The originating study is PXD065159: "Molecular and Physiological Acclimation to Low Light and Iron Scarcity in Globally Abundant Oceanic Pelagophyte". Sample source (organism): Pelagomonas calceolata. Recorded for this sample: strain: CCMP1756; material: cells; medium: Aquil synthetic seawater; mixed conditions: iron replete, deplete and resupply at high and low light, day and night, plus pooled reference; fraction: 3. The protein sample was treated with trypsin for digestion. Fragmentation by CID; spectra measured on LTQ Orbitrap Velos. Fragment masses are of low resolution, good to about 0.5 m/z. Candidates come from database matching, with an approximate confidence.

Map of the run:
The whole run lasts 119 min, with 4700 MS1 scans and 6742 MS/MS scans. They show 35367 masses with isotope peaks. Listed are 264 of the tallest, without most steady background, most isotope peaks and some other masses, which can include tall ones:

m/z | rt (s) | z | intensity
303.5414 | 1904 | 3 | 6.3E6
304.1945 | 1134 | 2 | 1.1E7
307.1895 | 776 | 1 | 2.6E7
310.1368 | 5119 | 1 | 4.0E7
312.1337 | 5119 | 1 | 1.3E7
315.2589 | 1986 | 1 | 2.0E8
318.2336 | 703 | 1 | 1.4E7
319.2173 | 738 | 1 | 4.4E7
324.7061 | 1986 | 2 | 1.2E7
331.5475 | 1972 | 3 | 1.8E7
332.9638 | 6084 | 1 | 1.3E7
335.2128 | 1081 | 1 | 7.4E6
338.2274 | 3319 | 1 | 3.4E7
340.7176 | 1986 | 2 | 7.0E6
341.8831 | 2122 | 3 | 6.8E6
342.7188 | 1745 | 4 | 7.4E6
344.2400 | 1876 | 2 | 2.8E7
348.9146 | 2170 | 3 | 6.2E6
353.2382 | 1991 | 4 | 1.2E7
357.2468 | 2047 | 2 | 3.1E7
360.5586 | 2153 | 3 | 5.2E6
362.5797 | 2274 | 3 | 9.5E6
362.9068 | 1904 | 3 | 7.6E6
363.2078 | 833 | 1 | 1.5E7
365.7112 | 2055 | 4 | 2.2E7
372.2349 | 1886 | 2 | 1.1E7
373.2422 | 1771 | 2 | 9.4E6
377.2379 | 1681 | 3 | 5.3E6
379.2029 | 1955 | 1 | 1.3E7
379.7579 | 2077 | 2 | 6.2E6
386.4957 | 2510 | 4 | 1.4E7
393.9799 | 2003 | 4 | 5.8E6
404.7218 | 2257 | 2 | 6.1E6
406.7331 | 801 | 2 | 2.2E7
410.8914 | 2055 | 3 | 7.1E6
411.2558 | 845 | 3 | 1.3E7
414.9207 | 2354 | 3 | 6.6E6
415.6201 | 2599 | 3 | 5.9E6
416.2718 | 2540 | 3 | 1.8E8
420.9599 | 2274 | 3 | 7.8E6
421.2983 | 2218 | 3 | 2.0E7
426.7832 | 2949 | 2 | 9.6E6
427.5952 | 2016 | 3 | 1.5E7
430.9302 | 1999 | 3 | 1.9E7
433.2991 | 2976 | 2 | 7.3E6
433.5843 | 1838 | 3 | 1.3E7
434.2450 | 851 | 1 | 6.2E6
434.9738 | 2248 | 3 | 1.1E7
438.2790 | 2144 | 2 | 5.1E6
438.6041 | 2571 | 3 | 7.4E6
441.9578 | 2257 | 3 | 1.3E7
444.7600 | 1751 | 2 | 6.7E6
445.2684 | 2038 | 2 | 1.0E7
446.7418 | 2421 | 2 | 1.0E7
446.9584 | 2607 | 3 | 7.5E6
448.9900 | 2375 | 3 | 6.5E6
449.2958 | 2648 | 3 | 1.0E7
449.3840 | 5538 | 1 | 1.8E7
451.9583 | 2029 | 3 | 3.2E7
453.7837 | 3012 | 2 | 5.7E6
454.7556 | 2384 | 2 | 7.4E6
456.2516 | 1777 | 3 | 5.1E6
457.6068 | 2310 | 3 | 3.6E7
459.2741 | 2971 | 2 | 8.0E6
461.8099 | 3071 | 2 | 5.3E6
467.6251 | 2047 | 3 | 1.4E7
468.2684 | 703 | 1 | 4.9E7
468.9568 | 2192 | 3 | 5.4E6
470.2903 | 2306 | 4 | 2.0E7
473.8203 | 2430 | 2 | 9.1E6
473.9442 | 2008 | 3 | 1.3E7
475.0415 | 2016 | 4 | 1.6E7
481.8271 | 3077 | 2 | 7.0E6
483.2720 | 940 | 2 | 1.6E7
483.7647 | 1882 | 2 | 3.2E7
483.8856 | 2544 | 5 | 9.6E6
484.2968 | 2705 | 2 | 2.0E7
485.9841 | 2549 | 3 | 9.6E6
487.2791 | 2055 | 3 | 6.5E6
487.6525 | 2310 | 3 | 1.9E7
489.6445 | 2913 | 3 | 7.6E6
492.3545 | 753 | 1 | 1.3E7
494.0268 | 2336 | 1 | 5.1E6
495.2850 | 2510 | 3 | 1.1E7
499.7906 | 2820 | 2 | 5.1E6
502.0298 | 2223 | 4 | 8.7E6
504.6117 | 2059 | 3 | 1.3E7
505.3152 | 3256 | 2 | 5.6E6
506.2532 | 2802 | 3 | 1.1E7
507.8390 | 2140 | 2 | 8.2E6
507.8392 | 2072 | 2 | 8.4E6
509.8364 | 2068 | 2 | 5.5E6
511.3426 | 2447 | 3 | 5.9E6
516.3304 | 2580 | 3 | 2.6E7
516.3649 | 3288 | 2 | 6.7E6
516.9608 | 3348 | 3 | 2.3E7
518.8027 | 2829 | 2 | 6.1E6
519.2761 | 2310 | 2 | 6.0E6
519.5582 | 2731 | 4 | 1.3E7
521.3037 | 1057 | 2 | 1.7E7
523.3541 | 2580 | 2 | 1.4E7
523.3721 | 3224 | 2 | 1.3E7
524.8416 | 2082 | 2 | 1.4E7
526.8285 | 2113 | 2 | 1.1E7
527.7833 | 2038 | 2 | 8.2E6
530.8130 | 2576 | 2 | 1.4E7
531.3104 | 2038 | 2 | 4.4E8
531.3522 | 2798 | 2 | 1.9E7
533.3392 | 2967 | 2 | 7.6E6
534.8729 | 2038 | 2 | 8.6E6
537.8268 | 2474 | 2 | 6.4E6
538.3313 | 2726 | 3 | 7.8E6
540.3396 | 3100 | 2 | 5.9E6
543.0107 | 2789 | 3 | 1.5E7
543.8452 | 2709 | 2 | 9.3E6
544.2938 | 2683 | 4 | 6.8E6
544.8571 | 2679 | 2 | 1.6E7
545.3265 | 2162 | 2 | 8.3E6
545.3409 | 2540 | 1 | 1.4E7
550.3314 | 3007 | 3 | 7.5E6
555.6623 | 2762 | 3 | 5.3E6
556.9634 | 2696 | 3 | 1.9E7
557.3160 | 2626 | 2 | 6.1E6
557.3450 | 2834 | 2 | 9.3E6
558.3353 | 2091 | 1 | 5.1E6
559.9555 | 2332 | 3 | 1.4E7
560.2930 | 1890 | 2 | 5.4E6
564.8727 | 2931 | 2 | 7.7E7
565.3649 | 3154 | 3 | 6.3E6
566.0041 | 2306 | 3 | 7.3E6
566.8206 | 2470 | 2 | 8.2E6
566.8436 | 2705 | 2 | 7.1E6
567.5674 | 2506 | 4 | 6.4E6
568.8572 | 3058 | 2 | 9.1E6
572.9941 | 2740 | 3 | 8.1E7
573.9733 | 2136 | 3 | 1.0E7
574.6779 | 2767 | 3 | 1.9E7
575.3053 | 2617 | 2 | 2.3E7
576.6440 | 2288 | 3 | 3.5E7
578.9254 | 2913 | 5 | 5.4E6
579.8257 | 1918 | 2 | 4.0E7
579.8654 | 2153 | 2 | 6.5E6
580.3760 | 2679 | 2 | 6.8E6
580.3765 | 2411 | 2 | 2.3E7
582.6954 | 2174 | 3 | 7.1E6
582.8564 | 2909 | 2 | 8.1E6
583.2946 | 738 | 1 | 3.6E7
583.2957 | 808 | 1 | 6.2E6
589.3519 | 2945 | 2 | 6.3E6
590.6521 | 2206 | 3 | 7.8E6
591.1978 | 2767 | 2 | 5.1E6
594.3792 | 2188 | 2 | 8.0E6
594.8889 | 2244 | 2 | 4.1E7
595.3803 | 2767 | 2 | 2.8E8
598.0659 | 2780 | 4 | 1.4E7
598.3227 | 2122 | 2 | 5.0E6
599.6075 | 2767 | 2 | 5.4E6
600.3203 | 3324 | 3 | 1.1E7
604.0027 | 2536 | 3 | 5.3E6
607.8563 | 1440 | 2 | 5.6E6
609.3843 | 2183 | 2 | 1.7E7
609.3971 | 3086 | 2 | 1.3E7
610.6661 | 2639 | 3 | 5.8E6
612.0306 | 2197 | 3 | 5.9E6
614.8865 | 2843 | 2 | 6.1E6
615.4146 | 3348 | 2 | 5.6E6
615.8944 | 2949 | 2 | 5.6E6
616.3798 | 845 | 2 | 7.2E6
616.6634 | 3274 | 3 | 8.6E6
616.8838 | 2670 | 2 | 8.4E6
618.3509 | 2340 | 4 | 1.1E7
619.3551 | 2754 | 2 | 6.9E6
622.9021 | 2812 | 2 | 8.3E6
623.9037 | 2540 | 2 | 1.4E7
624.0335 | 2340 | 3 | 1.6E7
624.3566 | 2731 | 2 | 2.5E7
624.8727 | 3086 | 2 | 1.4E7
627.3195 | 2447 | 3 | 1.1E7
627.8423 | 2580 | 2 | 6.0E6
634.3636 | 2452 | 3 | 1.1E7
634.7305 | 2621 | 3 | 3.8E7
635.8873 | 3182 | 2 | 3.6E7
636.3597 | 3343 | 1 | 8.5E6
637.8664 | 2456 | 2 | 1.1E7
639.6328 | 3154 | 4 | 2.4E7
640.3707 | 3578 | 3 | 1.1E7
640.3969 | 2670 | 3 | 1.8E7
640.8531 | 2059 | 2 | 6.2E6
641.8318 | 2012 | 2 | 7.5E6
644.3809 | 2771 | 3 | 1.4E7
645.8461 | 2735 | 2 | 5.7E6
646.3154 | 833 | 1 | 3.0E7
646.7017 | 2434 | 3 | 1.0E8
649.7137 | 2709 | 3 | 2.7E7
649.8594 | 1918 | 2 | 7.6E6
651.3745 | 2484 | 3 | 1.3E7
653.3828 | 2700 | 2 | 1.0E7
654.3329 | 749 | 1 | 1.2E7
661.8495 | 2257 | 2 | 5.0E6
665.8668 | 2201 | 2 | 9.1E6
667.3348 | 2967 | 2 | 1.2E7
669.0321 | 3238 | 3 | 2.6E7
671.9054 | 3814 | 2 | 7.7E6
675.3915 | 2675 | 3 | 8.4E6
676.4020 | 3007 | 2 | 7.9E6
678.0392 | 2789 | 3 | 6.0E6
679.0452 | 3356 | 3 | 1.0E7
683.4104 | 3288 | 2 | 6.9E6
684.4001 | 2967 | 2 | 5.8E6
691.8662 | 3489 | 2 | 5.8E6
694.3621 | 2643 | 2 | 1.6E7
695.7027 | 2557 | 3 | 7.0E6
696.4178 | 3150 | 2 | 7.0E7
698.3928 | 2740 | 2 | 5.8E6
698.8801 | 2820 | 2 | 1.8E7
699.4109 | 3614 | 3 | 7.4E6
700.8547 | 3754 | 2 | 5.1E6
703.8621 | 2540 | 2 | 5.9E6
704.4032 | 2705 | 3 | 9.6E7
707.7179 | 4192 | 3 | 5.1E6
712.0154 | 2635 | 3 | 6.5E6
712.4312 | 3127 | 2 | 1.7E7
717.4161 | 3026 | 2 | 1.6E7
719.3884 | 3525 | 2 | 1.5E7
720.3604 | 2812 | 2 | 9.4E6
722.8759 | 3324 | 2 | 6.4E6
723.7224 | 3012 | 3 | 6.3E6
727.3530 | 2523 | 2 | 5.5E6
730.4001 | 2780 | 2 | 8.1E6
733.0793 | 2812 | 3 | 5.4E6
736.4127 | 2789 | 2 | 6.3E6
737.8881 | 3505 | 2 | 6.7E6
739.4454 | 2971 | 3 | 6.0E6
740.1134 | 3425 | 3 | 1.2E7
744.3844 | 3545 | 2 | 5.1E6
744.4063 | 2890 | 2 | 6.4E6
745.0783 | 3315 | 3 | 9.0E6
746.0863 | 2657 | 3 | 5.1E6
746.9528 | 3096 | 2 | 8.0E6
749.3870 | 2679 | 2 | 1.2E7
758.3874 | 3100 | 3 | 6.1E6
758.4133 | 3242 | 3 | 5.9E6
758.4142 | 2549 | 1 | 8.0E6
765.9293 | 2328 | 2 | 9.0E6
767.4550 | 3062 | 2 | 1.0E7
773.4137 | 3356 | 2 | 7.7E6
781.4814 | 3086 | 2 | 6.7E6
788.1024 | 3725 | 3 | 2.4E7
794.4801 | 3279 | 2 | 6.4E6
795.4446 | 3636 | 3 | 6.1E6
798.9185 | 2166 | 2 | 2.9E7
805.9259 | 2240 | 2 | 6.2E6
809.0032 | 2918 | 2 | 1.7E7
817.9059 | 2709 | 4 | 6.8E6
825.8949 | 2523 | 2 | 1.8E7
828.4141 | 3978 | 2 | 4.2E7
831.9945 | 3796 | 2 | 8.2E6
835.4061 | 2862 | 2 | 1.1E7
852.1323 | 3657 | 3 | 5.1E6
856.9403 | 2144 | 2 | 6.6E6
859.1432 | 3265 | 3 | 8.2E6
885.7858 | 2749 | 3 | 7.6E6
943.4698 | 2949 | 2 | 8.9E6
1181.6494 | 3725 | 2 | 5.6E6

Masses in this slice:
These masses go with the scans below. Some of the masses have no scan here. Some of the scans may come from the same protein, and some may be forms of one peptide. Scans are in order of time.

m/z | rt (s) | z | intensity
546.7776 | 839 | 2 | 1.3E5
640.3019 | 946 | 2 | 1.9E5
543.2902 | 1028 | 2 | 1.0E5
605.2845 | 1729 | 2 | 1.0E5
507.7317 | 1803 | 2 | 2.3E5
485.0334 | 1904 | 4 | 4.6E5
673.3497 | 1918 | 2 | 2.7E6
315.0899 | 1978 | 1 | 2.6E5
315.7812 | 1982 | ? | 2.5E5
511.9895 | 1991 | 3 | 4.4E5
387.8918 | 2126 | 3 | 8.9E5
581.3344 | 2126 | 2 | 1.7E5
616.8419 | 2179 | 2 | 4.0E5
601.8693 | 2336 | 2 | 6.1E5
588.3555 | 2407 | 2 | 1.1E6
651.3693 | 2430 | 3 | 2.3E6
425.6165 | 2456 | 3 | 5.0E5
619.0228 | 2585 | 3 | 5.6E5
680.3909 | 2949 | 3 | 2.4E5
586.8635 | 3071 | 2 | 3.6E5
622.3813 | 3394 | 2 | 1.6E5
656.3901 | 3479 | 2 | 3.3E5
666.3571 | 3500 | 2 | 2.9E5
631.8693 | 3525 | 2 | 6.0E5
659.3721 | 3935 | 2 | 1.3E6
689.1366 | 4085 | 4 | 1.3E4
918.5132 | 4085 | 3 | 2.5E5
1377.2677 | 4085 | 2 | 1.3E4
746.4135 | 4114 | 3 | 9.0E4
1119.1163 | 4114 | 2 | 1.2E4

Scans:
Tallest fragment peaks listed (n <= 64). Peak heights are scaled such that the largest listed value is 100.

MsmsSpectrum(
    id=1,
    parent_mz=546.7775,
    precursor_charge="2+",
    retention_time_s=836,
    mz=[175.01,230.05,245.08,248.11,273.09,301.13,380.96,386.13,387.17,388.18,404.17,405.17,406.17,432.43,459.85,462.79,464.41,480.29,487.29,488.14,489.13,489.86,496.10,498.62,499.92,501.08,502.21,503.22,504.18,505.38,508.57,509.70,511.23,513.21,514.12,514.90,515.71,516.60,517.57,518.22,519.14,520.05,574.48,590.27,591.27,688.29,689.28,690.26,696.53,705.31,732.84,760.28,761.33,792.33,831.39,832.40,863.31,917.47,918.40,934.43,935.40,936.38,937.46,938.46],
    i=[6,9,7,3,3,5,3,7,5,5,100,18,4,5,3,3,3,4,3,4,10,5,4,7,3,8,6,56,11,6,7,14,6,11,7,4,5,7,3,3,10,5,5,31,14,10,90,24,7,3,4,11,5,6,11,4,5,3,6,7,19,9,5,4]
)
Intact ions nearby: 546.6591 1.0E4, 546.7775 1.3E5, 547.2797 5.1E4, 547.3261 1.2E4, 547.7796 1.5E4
ID: [+229.1629]-ASDADAASR
Reliability: 99%
Also possible: -
Source protein: EF-hand domain-containing protein (PCAL00307_LOCUS14951, A0A7S3ZZV1)
Labelled peaks: 175.01: y1; 245.08: y2-NH3; 273.09: a1; 301.13: b1; 386.13: y4-H2O; 404.17: y4; 405.17: y4 isotope; 503.22: b3; 504.18: b3 isotope; 519.14: y5; 520.05: y5 isotope; 590.27: y6; 591.27: y6 isotope; 688.29: y7-NH3; 689.28: b5; 690.26: b5 isotope; 705.31: y7; 760.28: b6; 761.33: b6 isotope; 792.33: y8; 831.39: b7; 832.40: b7 isotope; 918.40: b8

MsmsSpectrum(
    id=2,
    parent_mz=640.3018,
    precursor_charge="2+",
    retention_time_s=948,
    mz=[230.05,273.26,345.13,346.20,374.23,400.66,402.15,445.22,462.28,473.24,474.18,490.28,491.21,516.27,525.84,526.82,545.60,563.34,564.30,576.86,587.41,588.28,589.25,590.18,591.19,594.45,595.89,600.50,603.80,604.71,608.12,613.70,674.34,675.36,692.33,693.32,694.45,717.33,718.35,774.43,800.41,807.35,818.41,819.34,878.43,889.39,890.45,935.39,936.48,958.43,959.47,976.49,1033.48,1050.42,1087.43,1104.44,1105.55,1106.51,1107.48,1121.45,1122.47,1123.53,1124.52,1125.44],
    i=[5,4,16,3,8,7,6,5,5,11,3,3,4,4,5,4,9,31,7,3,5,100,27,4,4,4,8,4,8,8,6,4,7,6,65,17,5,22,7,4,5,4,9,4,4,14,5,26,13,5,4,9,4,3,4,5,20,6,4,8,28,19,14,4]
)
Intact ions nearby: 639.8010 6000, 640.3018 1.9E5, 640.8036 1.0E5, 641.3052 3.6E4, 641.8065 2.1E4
ID: [+229.1629]-DGADETASER
Reliability: 99%
Also possible: -
Source protein: BHLH domain-containing protein (PECAL_6P12470, A0A8J2SXQ1)
Labelled peaks: 345.13: b1; 402.15: b2; 462.28: y4; 473.24: b3; 474.18: b3 isotope; 563.34: y5; 564.30: y5 isotope; 588.28: b4; 589.25: b4 isotope; 674.34: y6-H2O; 692.33: y6; 693.32: y6 isotope; 717.33: b5; 718.35: b5 isotope; 800.41: b6-H2O; 807.35: y7; 818.41: b6; 819.34: b6 isotope; 878.43: y8; 889.39: b7; 890.45: b7 isotope; 935.39: y9; 936.48: y9 isotope; 958.43: b8-H2O; 976.49: b8; 1087.43: b9-H2O; 1105.55: b9; 1106.51: b9 isotope

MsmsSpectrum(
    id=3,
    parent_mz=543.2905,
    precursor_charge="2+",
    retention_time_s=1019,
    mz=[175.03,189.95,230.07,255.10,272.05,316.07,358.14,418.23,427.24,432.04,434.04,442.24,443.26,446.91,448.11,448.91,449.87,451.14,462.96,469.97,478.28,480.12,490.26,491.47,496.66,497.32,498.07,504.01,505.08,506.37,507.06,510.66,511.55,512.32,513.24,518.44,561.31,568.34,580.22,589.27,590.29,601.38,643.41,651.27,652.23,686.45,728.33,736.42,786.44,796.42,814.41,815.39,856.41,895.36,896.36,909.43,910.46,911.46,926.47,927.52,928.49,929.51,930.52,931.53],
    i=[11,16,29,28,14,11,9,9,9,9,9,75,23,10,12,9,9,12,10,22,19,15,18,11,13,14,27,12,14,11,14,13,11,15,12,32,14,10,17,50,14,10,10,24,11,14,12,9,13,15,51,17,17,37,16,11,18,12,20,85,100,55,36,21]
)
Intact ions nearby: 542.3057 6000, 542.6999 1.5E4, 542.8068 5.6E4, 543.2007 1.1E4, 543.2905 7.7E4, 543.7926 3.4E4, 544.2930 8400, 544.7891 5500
ID: [+229.1629]-GAC[+57.0215]APQPR
Reliability: 99%
Also possible: -
Source protein: Peroxin-7 (PCAL00307_LOCUS2033, A0A7S4E3E7)
Labelled peaks: 175.03: y1; 255.10: y2-NH3; 272.05: y2; 358.14: b2; 490.26: a3; 497.32: y4; 518.44: b3; 568.34: y5; 589.27: b4; 590.29: b4 isotope; 686.45: b5; 728.33: y6; 796.42: b6-H2O; 814.41: b6; 815.39: b6 isotope

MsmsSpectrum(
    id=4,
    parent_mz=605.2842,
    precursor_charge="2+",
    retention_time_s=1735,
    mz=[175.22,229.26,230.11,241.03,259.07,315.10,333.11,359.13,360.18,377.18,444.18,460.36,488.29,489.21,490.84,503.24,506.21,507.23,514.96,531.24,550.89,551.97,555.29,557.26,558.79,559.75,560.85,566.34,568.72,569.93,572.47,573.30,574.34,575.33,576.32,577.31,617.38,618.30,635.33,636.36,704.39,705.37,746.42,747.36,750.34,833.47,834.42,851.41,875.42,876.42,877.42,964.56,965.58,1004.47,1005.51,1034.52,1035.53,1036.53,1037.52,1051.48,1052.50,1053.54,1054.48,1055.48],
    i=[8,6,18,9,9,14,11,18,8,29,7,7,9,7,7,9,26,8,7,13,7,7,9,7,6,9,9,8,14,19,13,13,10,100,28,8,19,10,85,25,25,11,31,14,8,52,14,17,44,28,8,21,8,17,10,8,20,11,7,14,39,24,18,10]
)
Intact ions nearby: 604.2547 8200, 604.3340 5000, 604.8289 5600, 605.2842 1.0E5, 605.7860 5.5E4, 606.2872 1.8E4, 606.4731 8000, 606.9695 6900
ID: [+229.1629]-ETDEEMAR
Reliability: 99%
Also possible: -
Source protein: Uncharacterized protein (PECAL_2P07610, A0A8J2SHA8)
Labelled peaks: 175.22: y1; 229.26: y2-NH3; 359.13: b1 or y3-H2O; 377.18: y3; 460.36: b2; 488.29: y4-H2O; 506.21: y4; 507.23: y4 isotope; 557.26: b3-H2O; 575.33: b3; 576.32: b3 isotope; 635.33: y5; 636.36: y5 isotope; 704.39: b4; 705.37: b4 isotope; 750.34: y6; 833.47: b5; 851.41: y7; 964.56: b6; 965.58: b6 isotope; 1035.53: b7; 1036.53: b7 isotope

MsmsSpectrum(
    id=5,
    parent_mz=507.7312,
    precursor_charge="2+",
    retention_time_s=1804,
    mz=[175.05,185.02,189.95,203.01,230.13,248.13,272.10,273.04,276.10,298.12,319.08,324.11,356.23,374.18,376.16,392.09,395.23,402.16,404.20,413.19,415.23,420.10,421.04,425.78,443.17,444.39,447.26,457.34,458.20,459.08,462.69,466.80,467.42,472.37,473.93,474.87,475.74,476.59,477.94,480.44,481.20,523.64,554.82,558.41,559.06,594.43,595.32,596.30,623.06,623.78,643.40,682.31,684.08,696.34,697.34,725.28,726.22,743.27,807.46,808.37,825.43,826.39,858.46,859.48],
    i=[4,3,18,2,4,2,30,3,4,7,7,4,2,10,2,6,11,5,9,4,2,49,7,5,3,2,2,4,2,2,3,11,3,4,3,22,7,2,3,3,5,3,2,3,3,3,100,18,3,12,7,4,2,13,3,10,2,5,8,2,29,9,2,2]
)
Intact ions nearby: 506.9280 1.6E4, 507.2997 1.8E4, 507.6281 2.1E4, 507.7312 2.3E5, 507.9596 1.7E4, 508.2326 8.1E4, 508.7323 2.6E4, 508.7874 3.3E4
ID: [+42.0106]-M[+15.9949]ETPPEPR
Reliability: 75%
Also possible: -
Source protein: RNA helicase (PECAL_3P18410, A0A8J2SPN6), if the peptide is right
Labelled peaks: 175.05: y1; 189.95: b1; 272.10: y2; 319.08: b2; 392.09: a3; 402.16: b3-H2O; 404.20: y7-H2O^2; 420.10: b3; 421.04: b3 isotope; 481.20: y4-NH3; 595.32: y5; 596.30: y5 isotope; 696.34: y6; 697.34: y6 isotope; 725.28: b6-H2O; 726.22: b6-H2O isotope; 743.27: b6; 807.46: y7-H2O; 825.43: y7; 826.39: y7 isotope

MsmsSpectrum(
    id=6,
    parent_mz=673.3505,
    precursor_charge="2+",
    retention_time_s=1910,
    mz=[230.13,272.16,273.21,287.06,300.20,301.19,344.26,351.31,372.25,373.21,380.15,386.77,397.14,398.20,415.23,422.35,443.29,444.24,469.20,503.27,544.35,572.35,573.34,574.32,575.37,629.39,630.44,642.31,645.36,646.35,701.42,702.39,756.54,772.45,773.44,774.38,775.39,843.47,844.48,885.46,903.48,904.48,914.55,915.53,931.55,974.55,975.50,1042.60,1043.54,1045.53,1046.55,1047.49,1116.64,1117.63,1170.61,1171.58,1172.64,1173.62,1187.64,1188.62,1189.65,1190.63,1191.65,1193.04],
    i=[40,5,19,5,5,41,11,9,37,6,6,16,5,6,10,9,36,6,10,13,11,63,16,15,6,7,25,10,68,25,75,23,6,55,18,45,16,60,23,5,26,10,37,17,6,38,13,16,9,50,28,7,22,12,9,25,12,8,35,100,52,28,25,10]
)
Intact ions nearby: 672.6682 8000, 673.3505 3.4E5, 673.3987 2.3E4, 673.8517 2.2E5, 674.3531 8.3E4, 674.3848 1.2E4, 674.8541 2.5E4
ID: [+229.1629]-AAAEEAAAQER
Reliability: 99%
Also possible: -
Source protein: BRCT domain-containing protein (PCAL00307_LOCUS10149, A0A7S3ZUV3)
Labelled peaks: 273.21: a1; 301.19: b1; 344.26: a2; 372.25: b2; 373.21: b2 isotope; 415.23: y3-NH3 or a3; 443.29: b3; 444.24: b3 isotope; 503.27: y4; 544.35: a4; 572.35: b4; 573.34: b4 isotope; 574.32: y5; 575.37: y5 isotope; 645.36: y6; 646.35: y6 isotope; 701.42: b5; 702.39: b5 isotope; 772.45: b6; 773.44: b6 isotope; 774.38: y7; 775.39: y7 isotope; 843.47: b7; 844.48: b7 isotope; 885.46: y8-H2O; 903.48: y8; 904.48: y8 isotope; 914.55: b8; 915.53: b8 isotope; 974.55: y9; 975.50: y9 isotope; 1042.60: b9; 1043.54: b9 isotope; 1045.53: y10; 1046.55: y10 isotope; 1171.58: b10; 1172.64: b10 isotope

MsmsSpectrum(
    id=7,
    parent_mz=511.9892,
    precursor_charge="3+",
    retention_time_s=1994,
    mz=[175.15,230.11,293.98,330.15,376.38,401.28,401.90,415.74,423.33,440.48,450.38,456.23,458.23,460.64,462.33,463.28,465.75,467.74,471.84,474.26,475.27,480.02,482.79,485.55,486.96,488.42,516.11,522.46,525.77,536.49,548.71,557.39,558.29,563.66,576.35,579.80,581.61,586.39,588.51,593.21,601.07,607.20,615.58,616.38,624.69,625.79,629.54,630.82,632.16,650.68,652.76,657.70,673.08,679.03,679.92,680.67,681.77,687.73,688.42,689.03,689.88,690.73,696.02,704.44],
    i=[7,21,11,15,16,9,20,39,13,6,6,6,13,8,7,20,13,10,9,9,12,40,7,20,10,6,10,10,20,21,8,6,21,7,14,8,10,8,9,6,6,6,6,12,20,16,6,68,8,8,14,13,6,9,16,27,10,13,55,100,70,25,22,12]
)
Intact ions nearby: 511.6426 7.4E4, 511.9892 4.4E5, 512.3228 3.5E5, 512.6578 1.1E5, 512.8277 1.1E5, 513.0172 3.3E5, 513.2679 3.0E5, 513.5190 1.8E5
ID: [+229.1629]-K[+229.1629]NEQLSK[+229.1629]
Reliability: 60%
Also possible: -
Source protein: C-CAP/cofactor C-like domain-containing protein (PECAL_4P22820, A0A8J2SL21), if the peptide is right
Labelled peaks: 376.38: y1; 415.74: b3^2; 463.28: y2; 474.26: y6^2; 480.02: b4^2; 536.49: b5^2; 576.35: y3; 579.80: b6^2; 704.44: y4

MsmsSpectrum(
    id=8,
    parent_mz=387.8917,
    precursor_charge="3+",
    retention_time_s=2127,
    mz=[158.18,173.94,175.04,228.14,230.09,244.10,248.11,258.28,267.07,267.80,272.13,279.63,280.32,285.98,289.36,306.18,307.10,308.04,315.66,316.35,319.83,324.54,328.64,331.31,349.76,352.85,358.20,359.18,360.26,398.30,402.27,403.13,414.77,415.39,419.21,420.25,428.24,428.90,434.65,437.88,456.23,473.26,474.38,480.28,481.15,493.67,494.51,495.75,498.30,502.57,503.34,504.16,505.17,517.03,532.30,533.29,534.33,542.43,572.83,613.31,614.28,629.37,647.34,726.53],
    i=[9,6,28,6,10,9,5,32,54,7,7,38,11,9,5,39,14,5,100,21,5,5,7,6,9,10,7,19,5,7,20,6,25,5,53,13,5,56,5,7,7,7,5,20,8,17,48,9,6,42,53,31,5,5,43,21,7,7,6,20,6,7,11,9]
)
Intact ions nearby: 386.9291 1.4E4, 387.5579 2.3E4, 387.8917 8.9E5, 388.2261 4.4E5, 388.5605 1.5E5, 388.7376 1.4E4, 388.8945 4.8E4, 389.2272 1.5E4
ID: [+229.1629]-ERDIIMR
Reliability: 99%
Also possible: -
Source protein: RNA helicase (PECAL_3P18410, A0A8J2SPN6)
Labelled peaks: 175.04: y1; 258.28: b2^2; 267.07: y4^2; 306.18: y2; 315.66: b3^2; 359.18: b1; 360.26: b1 isotope; 402.27: y6^2 or y3-NH3; 419.21: y3; 420.25: y3 isotope; 428.90: b5^2; 494.51: b6^2; 498.30: b2-NH3; 532.30: y4; 613.31: b3-NH3; 614.28: b3-NH3 isotope; 629.37: y5-H2O; 647.34: y5

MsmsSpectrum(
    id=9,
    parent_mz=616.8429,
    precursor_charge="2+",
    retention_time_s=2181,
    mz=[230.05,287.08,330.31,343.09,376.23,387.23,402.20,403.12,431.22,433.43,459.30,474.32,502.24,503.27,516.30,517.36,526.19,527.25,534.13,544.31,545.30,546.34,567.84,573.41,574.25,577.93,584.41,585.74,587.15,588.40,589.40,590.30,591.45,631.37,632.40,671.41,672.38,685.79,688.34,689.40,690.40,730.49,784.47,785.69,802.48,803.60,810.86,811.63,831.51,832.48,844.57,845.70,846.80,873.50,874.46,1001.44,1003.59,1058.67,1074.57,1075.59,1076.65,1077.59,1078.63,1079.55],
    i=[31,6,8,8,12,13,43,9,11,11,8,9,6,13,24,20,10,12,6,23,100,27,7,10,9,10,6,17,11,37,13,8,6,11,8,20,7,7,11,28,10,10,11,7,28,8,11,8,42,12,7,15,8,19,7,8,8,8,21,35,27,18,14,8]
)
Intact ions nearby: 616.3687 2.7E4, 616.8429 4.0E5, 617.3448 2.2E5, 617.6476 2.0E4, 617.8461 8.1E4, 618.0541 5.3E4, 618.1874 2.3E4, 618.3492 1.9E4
ID: [+229.1629]-GDTVSIAQGR
Reliability: 99%
Also possible: -
Source protein: Uncharacterized protein (PCAL00307_LOCUS2685, A0A7S4E374)
Labelled peaks: 287.08: b1; 343.09: y3-NH3; 402.20: b2; 403.12: b2 isotope; 431.22: y4; 503.27: b3; 544.31: y5; 584.41: b4-H2O; 631.37: y6; 671.41: b5-H2O; 689.40: b5; 690.40: b5 isotope; 730.49: y7; 784.47: b6-H2O; 802.48: b6; 803.60: b6 isotope; 831.51: y8; 832.48: y8 isotope; 873.50: b7; 874.46: b7 isotope; 1001.44: b8; 1058.67: b9

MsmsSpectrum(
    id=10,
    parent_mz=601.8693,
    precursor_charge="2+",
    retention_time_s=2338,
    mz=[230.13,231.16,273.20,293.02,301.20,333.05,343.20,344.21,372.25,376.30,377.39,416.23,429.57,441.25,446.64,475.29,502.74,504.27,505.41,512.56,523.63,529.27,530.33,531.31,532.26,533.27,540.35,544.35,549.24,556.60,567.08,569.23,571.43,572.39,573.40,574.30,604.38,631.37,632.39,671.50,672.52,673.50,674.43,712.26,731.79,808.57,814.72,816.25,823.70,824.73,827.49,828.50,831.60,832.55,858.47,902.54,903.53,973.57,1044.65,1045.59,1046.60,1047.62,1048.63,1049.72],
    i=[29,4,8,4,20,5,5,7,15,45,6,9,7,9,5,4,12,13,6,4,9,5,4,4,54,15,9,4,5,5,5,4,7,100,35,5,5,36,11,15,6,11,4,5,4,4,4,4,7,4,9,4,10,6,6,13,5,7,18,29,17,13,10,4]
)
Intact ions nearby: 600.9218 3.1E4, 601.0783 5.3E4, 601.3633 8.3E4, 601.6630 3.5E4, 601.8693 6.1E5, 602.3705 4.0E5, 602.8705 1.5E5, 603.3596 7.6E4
ID: [+229.1629]-AAC[+57.0215]VPVK[+229.1629]
Reliability: 99%
Also possible: -
Source protein: anthranilate phosphoribosyltransferase (PCAL00307_LOCUS19287, A0A7S4ECN4)
Labelled peaks: 273.20: a1; 301.20: b1; 344.21: a2; 372.25: b2; 376.30: y1; 377.39: y1 isotope; 416.23: y5^2; 475.29: y2; 504.27: a3; 532.26: b3; 533.27: b3 isotope; 572.39: y3; 573.40: y3 isotope; 631.37: b4; 632.39: b4 isotope; 671.50: y4; 672.52: y4 isotope; 827.49: b6; 828.50: b6 isotope; 831.60: y5; 832.55: y5 isotope; 902.54: y6; 903.53: y6 isotope

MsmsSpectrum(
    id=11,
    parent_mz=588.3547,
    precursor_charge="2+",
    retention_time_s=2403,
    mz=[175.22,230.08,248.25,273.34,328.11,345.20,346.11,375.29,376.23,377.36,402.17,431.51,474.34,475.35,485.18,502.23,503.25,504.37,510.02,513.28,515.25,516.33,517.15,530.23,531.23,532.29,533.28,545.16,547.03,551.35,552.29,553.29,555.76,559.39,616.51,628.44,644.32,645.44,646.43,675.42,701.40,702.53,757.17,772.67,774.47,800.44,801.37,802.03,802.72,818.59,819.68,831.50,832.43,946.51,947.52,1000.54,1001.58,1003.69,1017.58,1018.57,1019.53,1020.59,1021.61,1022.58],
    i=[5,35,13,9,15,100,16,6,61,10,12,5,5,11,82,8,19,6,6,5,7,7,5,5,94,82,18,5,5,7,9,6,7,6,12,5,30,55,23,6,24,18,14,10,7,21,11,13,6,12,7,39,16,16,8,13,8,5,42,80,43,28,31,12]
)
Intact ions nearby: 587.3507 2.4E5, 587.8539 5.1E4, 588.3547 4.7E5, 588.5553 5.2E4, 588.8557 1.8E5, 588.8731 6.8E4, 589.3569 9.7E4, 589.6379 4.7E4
ID: [+229.1629]-DGEIGVK[+229.1629]
Reliability: 99%
Also possible: -
Source protein: Acyl-coenzyme A dehydrogenase (PCAL00307_LOCUS9103, A0A7S3ZTP2)
Labelled peaks: 345.20: b1; 376.23: y1; 377.36: y1 isotope; 402.17: b2; 475.35: y2; 503.25: a3; 513.28: b3-H2O; 515.25: y3-NH3; 531.23: b3; 628.44: y4-NH3; 644.32: b4; 645.44: y4; 646.43: y4 isotope; 701.40: b5; 774.47: y5; 800.44: b6; 801.37: b6 isotope; 831.50: y6; 832.43: y6 isotope

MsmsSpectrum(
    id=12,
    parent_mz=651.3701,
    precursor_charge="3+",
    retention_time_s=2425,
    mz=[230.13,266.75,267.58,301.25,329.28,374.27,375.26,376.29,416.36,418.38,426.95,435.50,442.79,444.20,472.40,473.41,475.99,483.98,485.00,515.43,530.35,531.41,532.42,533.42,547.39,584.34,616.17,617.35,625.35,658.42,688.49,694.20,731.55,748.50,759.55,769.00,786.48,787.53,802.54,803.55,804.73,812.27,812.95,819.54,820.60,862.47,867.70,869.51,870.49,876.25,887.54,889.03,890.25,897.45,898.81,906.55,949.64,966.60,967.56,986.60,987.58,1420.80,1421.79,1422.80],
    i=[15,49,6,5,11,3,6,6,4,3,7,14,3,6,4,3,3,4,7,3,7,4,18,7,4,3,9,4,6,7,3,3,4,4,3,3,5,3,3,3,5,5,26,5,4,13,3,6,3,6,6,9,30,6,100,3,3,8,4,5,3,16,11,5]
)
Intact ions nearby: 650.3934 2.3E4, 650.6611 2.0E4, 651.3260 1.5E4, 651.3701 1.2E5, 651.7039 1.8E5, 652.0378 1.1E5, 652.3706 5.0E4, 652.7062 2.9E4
ID: [+229.1629]-VSNQQTVFATDK[+229.1629]R
Reliability: 99%
Also possible: -
Source protein: Uncharacterized protein (PECAL_3P15060, A0A8J2WWR2)
Labelled peaks: 266.75: y2^2; 301.25: a1; 329.28: b1; 416.36: b2; 435.50: b6-H2O^2; 483.98: y6^2; 515.43: y2-NH3; 530.35: b3; 532.42: y2; 658.42: b4; 731.55: y4-NH3; 748.50: y4; 769.00: y11^2; 786.48: b5; 787.53: b5 isotope; 802.54: y5-NH3; 819.54: y5; 869.51: b6-H2O; 887.54: b6; 966.60: y6; 967.56: y6 isotope; 986.60: b7; 987.58: b7 isotope; 1420.80: b11; 1421.79: b11 isotope

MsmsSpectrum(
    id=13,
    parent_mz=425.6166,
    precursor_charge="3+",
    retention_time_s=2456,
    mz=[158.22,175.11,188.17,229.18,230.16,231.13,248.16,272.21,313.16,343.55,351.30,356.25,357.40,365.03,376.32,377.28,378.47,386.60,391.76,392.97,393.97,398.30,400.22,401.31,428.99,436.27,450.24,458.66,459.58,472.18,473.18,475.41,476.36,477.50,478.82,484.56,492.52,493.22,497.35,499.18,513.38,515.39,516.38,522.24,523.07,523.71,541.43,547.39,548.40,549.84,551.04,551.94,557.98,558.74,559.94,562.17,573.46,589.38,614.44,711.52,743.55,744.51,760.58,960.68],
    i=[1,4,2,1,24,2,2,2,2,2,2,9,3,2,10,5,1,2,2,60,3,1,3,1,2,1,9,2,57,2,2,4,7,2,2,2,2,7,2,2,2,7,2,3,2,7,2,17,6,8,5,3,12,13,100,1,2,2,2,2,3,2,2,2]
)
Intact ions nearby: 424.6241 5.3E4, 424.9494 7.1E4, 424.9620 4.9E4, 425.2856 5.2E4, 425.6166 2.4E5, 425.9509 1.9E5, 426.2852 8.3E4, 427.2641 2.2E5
ID: [+229.1629]-FVAPVRK[+229.1629]
Reliability: 90%
Also possible: -
Source protein: anthranilate phosphoribosyltransferase (PCAL00307_LOCUS19287, A0A7S4ECN4)
Labelled peaks: 376.32: y1; 377.28: b1; 378.47: b1 isotope; 400.22: y5^2; 450.24: b6^2 or y6^2; 476.36: b2; 477.50: b2 isotope; 515.39: y2-NH3; 516.38: y2-NH3 isotope; 547.39: b3; 548.40: b3 isotope; 614.44: y3-NH3; 711.52: y4-NH3; 743.55: b5

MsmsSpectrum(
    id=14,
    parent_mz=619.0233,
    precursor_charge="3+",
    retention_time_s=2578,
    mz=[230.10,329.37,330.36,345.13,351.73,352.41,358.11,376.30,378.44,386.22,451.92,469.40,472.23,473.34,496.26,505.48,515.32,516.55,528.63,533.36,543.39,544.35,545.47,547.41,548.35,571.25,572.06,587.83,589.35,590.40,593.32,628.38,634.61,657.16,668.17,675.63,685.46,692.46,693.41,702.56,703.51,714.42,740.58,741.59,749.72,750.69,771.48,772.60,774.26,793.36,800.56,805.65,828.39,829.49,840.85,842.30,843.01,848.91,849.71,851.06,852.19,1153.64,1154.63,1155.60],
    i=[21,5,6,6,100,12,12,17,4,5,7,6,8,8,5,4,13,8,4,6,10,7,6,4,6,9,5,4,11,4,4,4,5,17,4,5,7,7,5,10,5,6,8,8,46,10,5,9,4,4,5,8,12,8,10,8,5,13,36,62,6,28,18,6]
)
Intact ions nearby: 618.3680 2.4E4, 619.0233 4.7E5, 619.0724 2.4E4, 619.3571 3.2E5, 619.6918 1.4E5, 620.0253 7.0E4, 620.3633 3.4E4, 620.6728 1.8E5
ID: [+229.1629]-QNAGGGGGPLDGLRK[+229.1629]
Reliability: 99%
Also possible: -
Source protein: Cytochrome c peroxidase, mitochondrial (PECAL_5P15450, A0A8J2X351)
Labelled peaks: 330.36: a1; 351.73: y4^2; 358.11: b1; 376.30: y1; 386.22: b7^2; 472.23: b2; 515.32: a3 or y2-NH3; 543.39: b3; 571.25: y9^2; 657.16: y12^2 or b5; 685.46: y4-NH3; 692.46: y13^2; 702.56: y4; 703.51: y4 isotope; 714.42: b6; 749.72: y14^2; 771.48: b7; 828.39: b8; 829.49: b8 isotope; 1153.64: b11; 1154.63: b11 isotope

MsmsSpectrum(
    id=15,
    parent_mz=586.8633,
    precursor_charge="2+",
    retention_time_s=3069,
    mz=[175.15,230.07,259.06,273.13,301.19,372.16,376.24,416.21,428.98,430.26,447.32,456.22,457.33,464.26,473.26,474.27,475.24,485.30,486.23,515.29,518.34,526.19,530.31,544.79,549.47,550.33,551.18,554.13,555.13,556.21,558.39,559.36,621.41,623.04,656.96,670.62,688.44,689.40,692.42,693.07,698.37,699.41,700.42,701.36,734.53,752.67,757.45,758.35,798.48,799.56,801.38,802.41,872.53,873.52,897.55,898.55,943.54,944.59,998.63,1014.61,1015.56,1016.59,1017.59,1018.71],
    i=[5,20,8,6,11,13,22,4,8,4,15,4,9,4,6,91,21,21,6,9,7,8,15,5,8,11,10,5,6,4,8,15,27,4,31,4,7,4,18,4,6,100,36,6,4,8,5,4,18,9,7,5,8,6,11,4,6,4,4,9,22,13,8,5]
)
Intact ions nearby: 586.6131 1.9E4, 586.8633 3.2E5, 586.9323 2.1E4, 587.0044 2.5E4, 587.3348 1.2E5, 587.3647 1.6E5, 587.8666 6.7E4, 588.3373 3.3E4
ID: [+229.1629]-AALVDVVTR
Reliability: 99%
Also possible: -
Source protein: Dynamin-type G domain-containing protein (PECAL_3P05840, A0A8J2SEQ3)
Labelled peaks: 175.15: y1; 259.06: y2-NH3; 273.13: a1; 301.19: b1; 372.16: b2; 456.22: y4-H2O; 457.33: a3; 474.27: y4; 475.24: y4 isotope; 485.30: b3; 486.23: b3 isotope; 688.44: y6; 699.41: b5; 700.42: b5 isotope; 798.48: b6; 799.56: b6 isotope; 801.38: y7; 872.53: y8; 873.52: y8 isotope; 897.55: b7; 898.55: b7 isotope; 998.63: b8

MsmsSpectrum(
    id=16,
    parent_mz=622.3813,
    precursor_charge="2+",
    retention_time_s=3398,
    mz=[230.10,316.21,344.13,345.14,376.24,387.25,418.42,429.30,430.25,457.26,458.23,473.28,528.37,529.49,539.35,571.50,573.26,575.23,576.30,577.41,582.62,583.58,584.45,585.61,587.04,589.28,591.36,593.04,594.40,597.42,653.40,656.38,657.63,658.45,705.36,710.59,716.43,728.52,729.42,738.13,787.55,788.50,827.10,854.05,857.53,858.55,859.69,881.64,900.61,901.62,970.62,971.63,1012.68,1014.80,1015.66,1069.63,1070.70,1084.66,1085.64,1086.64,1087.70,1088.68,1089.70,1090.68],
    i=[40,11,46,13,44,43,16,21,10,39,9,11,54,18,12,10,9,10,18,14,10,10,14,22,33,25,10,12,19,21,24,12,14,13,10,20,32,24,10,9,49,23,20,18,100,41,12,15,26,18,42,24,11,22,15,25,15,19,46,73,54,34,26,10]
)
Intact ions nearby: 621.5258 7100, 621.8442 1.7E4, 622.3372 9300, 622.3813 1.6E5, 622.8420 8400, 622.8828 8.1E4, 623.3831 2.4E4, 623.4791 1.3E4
ID: [+229.1629]-NLASLELVR
Reliability: 99%
Also possible: -
Source protein: Protein kinase domain-containing protein (PCAL00307_LOCUS18444, A0A7S4EBZ2)
Labelled peaks: 316.21: a1; 344.13: b1; 387.25: y3; 429.30: a2; 457.26: b2; 458.23: b2 isotope; 528.37: b3; 529.49: b3 isotope; 597.42: b4-H2O; 716.43: y6; 728.52: b5; 729.42: b5 isotope; 787.55: y7; 788.50: y7 isotope; 857.53: b6; 858.55: b6 isotope; 900.61: y8; 901.62: y8 isotope; 970.62: b7; 971.63: b7 isotope; 1069.63: b8; 1070.70: b8 isotope

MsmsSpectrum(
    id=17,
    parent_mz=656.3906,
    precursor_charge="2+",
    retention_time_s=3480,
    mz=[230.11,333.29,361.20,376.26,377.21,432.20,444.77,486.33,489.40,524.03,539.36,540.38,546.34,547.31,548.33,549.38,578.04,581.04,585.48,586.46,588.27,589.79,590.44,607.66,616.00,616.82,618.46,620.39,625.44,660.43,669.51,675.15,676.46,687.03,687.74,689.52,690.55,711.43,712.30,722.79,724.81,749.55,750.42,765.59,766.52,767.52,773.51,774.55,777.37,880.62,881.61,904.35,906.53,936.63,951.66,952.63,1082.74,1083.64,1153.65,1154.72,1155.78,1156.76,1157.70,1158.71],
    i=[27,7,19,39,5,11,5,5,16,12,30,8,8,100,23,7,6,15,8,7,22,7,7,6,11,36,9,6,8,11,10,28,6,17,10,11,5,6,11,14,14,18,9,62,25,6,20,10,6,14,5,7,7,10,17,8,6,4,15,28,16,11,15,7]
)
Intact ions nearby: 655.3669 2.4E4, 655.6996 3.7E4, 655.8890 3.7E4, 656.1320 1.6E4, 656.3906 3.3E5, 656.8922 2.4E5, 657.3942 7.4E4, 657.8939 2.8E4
ID: [+229.1629]-MADILYK[+229.1629]
Reliability: 99%
Also possible: -
Source protein: Putative rubisco expression protein CfxQ (cfxQ, A0A0K1IK19)
Labelled peaks: 333.29: a1; 361.20: b1; 376.26: y1; 377.21: y1 isotope; 432.20: b2; 539.36: y2; 540.38: y2 isotope; 547.31: b3; 548.33: b3 isotope; 660.43: b4; 765.59: y4; 766.52: y4 isotope; 773.51: b5; 774.55: b5 isotope; 880.62: y5; 881.61: y5 isotope; 936.63: b6; 951.66: y6; 952.63: y6 isotope

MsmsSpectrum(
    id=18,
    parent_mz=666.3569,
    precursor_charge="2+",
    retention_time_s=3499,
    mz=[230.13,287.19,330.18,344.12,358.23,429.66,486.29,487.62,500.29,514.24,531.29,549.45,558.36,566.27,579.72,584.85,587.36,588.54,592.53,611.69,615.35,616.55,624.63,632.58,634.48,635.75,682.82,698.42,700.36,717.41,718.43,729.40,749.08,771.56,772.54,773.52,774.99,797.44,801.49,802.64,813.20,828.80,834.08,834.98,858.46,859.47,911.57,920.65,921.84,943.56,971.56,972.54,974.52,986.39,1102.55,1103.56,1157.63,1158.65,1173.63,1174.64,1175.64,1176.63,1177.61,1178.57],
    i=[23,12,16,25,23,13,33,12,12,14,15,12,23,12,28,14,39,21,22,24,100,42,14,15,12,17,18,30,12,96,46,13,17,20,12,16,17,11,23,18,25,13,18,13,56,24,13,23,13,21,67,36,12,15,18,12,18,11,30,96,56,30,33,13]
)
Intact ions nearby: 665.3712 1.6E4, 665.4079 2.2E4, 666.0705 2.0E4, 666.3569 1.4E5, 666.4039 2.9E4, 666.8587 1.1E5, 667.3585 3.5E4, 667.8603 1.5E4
ID: [+229.1629]-GAQEWGLWR
Reliability: 99%
Also possible: -
Source protein: Uncharacterized protein (PECAL_4P14820, A0A8J2SNQ3)
Labelled peaks: 287.19: b1; 330.18: a2; 358.23: b2; 486.29: b3; 531.29: y4; 615.35: b4; 616.55: b4 isotope; 700.36: y5-NH3; 717.41: y5; 718.43: y5 isotope; 801.49: b5; 858.46: b6; 859.47: b6 isotope; 943.56: a7; 971.56: b7; 972.54: b7 isotope; 974.52: y7; 1157.63: b8; 1158.65: b8 isotope

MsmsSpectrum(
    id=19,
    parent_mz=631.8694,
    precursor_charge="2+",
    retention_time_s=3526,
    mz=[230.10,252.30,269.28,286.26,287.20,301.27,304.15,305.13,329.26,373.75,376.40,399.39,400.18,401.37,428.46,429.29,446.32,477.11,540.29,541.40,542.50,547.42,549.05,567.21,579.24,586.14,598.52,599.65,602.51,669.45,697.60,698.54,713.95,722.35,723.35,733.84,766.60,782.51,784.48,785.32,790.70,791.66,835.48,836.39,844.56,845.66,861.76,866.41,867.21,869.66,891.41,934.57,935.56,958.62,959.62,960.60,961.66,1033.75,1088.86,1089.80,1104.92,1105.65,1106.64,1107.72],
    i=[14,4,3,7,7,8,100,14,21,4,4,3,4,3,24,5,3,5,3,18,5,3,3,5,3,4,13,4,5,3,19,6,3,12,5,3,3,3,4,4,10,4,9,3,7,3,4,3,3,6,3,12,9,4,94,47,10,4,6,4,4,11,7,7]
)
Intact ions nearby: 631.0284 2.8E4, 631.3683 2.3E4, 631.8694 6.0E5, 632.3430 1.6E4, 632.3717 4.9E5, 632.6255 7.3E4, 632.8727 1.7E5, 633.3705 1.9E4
ID: [+229.1629]-VVIGVFDER
Reliability: 99%
Also possible: -
Source protein: anthranilate phosphoribosyltransferase (PCAL00307_LOCUS19287, A0A7S4ECN4)
Labelled peaks: 286.26: y2-H2O; 287.20: y2-NH3; 301.27: a1; 304.15: y2; 329.26: b1; 428.46: b2; 429.29: b2 isotope; 541.40: b3; 542.50: b3 isotope; 598.52: b4; 599.65: b4 isotope; 697.60: b5; 698.54: b5 isotope; 722.35: y6; 723.35: y6 isotope; 835.48: y7; 836.39: y7 isotope; 844.56: b6; 845.66: b6 isotope; 934.57: y8; 935.56: y8 isotope; 959.62: b7; 960.60: b7 isotope

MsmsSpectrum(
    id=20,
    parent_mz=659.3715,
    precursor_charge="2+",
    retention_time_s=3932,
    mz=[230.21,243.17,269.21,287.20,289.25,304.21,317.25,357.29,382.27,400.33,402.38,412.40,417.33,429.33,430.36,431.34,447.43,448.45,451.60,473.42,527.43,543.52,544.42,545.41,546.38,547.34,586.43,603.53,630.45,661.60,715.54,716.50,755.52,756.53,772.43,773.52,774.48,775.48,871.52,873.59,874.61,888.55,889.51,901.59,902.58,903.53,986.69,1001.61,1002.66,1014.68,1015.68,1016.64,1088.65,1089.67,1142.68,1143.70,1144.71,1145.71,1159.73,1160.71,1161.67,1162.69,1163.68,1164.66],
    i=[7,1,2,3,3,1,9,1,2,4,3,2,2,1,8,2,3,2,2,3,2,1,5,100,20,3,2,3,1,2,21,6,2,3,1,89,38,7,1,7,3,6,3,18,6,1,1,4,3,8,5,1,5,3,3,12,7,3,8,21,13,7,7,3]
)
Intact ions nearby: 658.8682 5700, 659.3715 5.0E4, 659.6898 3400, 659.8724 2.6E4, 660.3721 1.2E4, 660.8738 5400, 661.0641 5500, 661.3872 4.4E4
ID: [+229.1629]-SLDLGWLER
Reliability: 99%
Also possible: -
Source protein: EF-hand domain-containing protein (PCAL00307_LOCUS14951, A0A7S3ZZV1)
Labelled peaks: 287.20: y2-NH3; 289.25: a1; 304.21: y2; 317.25: b1; 400.33: y3-NH3; 402.38: a2; 412.40: b2-H2O; 417.33: y3; 430.36: b2; 431.34: b2 isotope; 527.43: b3-H2O; 545.41: b3; 546.38: b3 isotope; 586.43: y4-NH3; 603.53: y4; 715.54: b5; 716.50: b5 isotope; 755.52: y6-H2O; 756.53: y6-NH3; 773.52: y6; 774.48: y6 isotope; 873.59: a6; 888.55: y7; 889.51: y7 isotope; 901.59: b6; 902.58: b6 isotope; 1001.61: y8; 1002.66: y8 isotope; 1014.68: b7; 1015.68: b7 isotope; 1143.70: b8; 1144.71: b8 isotope

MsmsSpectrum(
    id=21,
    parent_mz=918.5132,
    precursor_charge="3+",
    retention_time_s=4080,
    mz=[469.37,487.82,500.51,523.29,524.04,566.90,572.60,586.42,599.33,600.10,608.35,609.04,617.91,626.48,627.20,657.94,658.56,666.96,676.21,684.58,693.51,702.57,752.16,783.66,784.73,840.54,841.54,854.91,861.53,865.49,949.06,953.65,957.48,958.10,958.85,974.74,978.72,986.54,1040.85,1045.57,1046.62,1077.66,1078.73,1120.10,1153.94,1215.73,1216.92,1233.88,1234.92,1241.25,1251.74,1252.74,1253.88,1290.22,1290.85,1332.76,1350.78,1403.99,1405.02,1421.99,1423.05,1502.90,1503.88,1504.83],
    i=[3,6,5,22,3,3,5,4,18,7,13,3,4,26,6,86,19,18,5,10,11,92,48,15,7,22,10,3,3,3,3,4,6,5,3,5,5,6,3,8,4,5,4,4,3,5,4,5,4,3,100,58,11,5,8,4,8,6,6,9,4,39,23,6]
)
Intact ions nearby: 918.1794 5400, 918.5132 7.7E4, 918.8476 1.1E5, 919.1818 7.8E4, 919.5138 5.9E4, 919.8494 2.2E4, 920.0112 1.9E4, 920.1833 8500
ID: [+229.1629]-LGTASSDLASTVAVPNSLGPGELLVR
Reliability: 99%
Also possible: -
Source protein: Acyl-coenzyme A dehydrogenase (PCAL00307_LOCUS9103, A0A7S3ZTP2)
Labelled peaks: 500.51: y4; 523.29: b9^2; 626.48: y12^2; 666.96: y13-H2O^2 or b12^2; 693.51: b13-H2O^2; 702.57: b13^2; 752.16: b14^2; 783.66: y7; 784.73: y7 isotope; 840.54: y8; 841.54: y8 isotope; 861.53: b7; 953.65: y9; 1045.57: b9; 1046.62: b9 isotope; 1215.73: b11-H2O; 1216.92: b11-H2O isotope; 1251.74: y12; 1252.74: y12 isotope; 1290.22: b25^2; 1332.76: b12; 1350.78: y13; 1421.99: y14; 1423.05: y14 isotope; 1502.90: b14; 1503.88: b14 isotope

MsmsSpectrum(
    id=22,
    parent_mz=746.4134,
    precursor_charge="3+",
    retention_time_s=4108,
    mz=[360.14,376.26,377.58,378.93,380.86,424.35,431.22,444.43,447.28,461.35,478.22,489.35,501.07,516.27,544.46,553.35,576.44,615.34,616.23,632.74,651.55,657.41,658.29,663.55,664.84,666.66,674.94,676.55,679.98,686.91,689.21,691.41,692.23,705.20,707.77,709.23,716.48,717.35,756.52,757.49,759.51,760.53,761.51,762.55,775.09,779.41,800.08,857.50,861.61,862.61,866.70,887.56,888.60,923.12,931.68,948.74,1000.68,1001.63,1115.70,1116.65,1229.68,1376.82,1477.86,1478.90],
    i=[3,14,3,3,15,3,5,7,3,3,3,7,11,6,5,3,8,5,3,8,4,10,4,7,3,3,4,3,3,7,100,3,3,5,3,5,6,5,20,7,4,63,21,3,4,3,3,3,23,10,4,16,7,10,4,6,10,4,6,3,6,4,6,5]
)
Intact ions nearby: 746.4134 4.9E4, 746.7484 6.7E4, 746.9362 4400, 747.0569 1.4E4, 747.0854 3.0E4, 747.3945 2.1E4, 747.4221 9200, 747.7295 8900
ID: [+229.1629]-AGADIVMLDNFTPSSLK[+229.1629]
Reliability: 99%
Also possible: -
Source protein: Nicotinate-nucleotide pyrophosphorylase [carboxylating] (PECAL_6P06290, A0A8J2SX04)
Labelled peaks: 376.26: y1; 380.86: y5^2; 489.35: y2; 501.07: b8^2; 544.46: b4; 576.44: y3; 657.41: b5; 658.29: b5 isotope; 663.55: y4; 689.21: b11^2; 756.52: b6; 757.49: b6 isotope; 760.53: y5; 761.51: y5 isotope; 861.61: y6; 862.61: y6 isotope; 887.56: b7; 888.60: b7 isotope; 1000.68: b8; 1001.63: b8 isotope; 1115.70: b9; 1116.65: b9 isotope; 1229.68: b10; 1376.82: b11; 1477.86: b12; 1478.90: b12 isotope

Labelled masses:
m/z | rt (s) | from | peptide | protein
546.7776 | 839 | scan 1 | [+229.1629]-ASDADAASR | EF-hand domain-containing protein (A0A7S3ZZV1)
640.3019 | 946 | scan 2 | [+229.1629]-DGADETASER | BHLH domain-containing protein (A0A8J2SXQ1)
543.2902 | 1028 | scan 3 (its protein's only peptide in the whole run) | [+229.1629]-GAC[+57.0215]APQPR | Peroxin-7 (A0A7S4E3E7) (rests on one peptide)
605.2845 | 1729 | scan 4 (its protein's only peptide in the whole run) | [+229.1629]-ETDEEMAR | Uncharacterized protein (A0A8J2SHA8) (rests on one peptide)
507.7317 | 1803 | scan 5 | [+42.0106]-M[+15.9949]ETPPEPR (uncertain) | RNA helicase (A0A8J2SPN6), if the peptide is right
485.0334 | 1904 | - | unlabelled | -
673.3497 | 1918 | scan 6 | [+229.1629]-AAAEEAAAQER | BRCT domain-containing protein (A0A7S3ZUV3)
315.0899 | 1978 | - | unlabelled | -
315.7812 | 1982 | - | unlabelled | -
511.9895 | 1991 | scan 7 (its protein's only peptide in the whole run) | [+229.1629]-K[+229.1629]NEQLSK[+229.1629] (uncertain) | C-CAP/cofactor C-like domain-containing protein (A0A8J2SL21), if the peptide is right (rests on one peptide)
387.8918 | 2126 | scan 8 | [+229.1629]-ERDIIMR | RNA helicase (A0A8J2SPN6)
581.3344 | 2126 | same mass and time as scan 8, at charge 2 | [+229.1629]-ERDIIMR | RNA helicase (A0A8J2SPN6)
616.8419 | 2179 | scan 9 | [+229.1629]-GDTVSIAQGR | Uncharacterized protein (A0A7S4E374)
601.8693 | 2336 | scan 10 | [+229.1629]-AAC[+57.0215]VPVK[+229.1629] | anthranilate phosphoribosyltransferase (A0A7S4ECN4)
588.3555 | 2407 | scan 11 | [+229.1629]-DGEIGVK[+229.1629] | Acyl-coenzyme A dehydrogenase (A0A7S3ZTP2)
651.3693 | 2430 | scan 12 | [+229.1629]-VSNQQTVFATDK[+229.1629]R | Uncharacterized protein (A0A8J2WWR2)
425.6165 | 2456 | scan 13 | [+229.1629]-FVAPVRK[+229.1629] | anthranilate phosphoribosyltransferase (A0A7S4ECN4)
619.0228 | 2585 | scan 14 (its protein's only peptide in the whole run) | [+229.1629]-QNAGGGGGPLDGLRK[+229.1629] | Cytochrome c peroxidase, mitochondrial (A0A8J2X351) (rests on one peptide)
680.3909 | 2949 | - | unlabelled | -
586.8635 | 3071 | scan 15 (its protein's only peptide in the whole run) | [+229.1629]-AALVDVVTR | Dynamin-type G domain-containing protein (A0A8J2SEQ3) (rests on one peptide)
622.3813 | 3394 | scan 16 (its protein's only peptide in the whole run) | [+229.1629]-NLASLELVR | Protein kinase domain-containing protein (A0A7S4EBZ2) (rests on one peptide)
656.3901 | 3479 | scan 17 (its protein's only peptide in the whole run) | [+229.1629]-MADILYK[+229.1629] | cfxQ (rests on one peptide)
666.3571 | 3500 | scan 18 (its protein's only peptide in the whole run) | [+229.1629]-GAQEWGLWR | Uncharacterized protein (A0A8J2SNQ3) (rests on one peptide)
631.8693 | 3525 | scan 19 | [+229.1629]-VVIGVFDER | anthranilate phosphoribosyltransferase (A0A7S4ECN4)
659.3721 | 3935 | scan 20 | [+229.1629]-SLDLGWLER | EF-hand domain-containing protein (A0A7S3ZZV1)
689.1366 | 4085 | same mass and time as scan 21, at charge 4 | [+229.1629]-LGTASSDLASTVAVPNSLGPGELLVR | Acyl-coenzyme A dehydrogenase (A0A7S3ZTP2)
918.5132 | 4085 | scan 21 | [+229.1629]-LGTASSDLASTVAVPNSLGPGELLVR | Acyl-coenzyme A dehydrogenase (A0A7S3ZTP2)
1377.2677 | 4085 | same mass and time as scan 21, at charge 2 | [+229.1629]-LGTASSDLASTVAVPNSLGPGELLVR | Acyl-coenzyme A dehydrogenase (A0A7S3ZTP2)
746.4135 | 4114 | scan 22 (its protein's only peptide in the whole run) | [+229.1629]-AGADIVMLDNFTPSSLK[+229.1629] | Nicotinate-nucleotide pyrophosphorylase [carboxylating] (A0A8J2SX04) (rests on one peptide)
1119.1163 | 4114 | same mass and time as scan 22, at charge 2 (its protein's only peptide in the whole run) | [+229.1629]-AGADIVMLDNFTPSSLK[+229.1629] | Nicotinate-nucleotide pyrophosphorylase [carboxylating] (A0A8J2SX04) (rests on one peptide)

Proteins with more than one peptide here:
- Scans 1 and 20: 2 peptides of EF-hand domain-containing protein (PCAL00307_LOCUS14951, A0A7S3ZZV1). These scans cover residues 414-431 of its 438 residues.
- Scans 10, 13 and 19: 3 peptides of anthranilate phosphoribosyltransferase (PCAL00307_LOCUS19287, A0A7S4ECN4). These scans cover residues 105-111, 202-208 and 231-239 of its 397 residues.
- Scans 11 and 21: 2 peptides of Acyl-coenzyme A dehydrogenase (PCAL00307_LOCUS9103, A0A7S3ZTP2). These scans cover residues 146-171 and 219-225 of its 780 residues.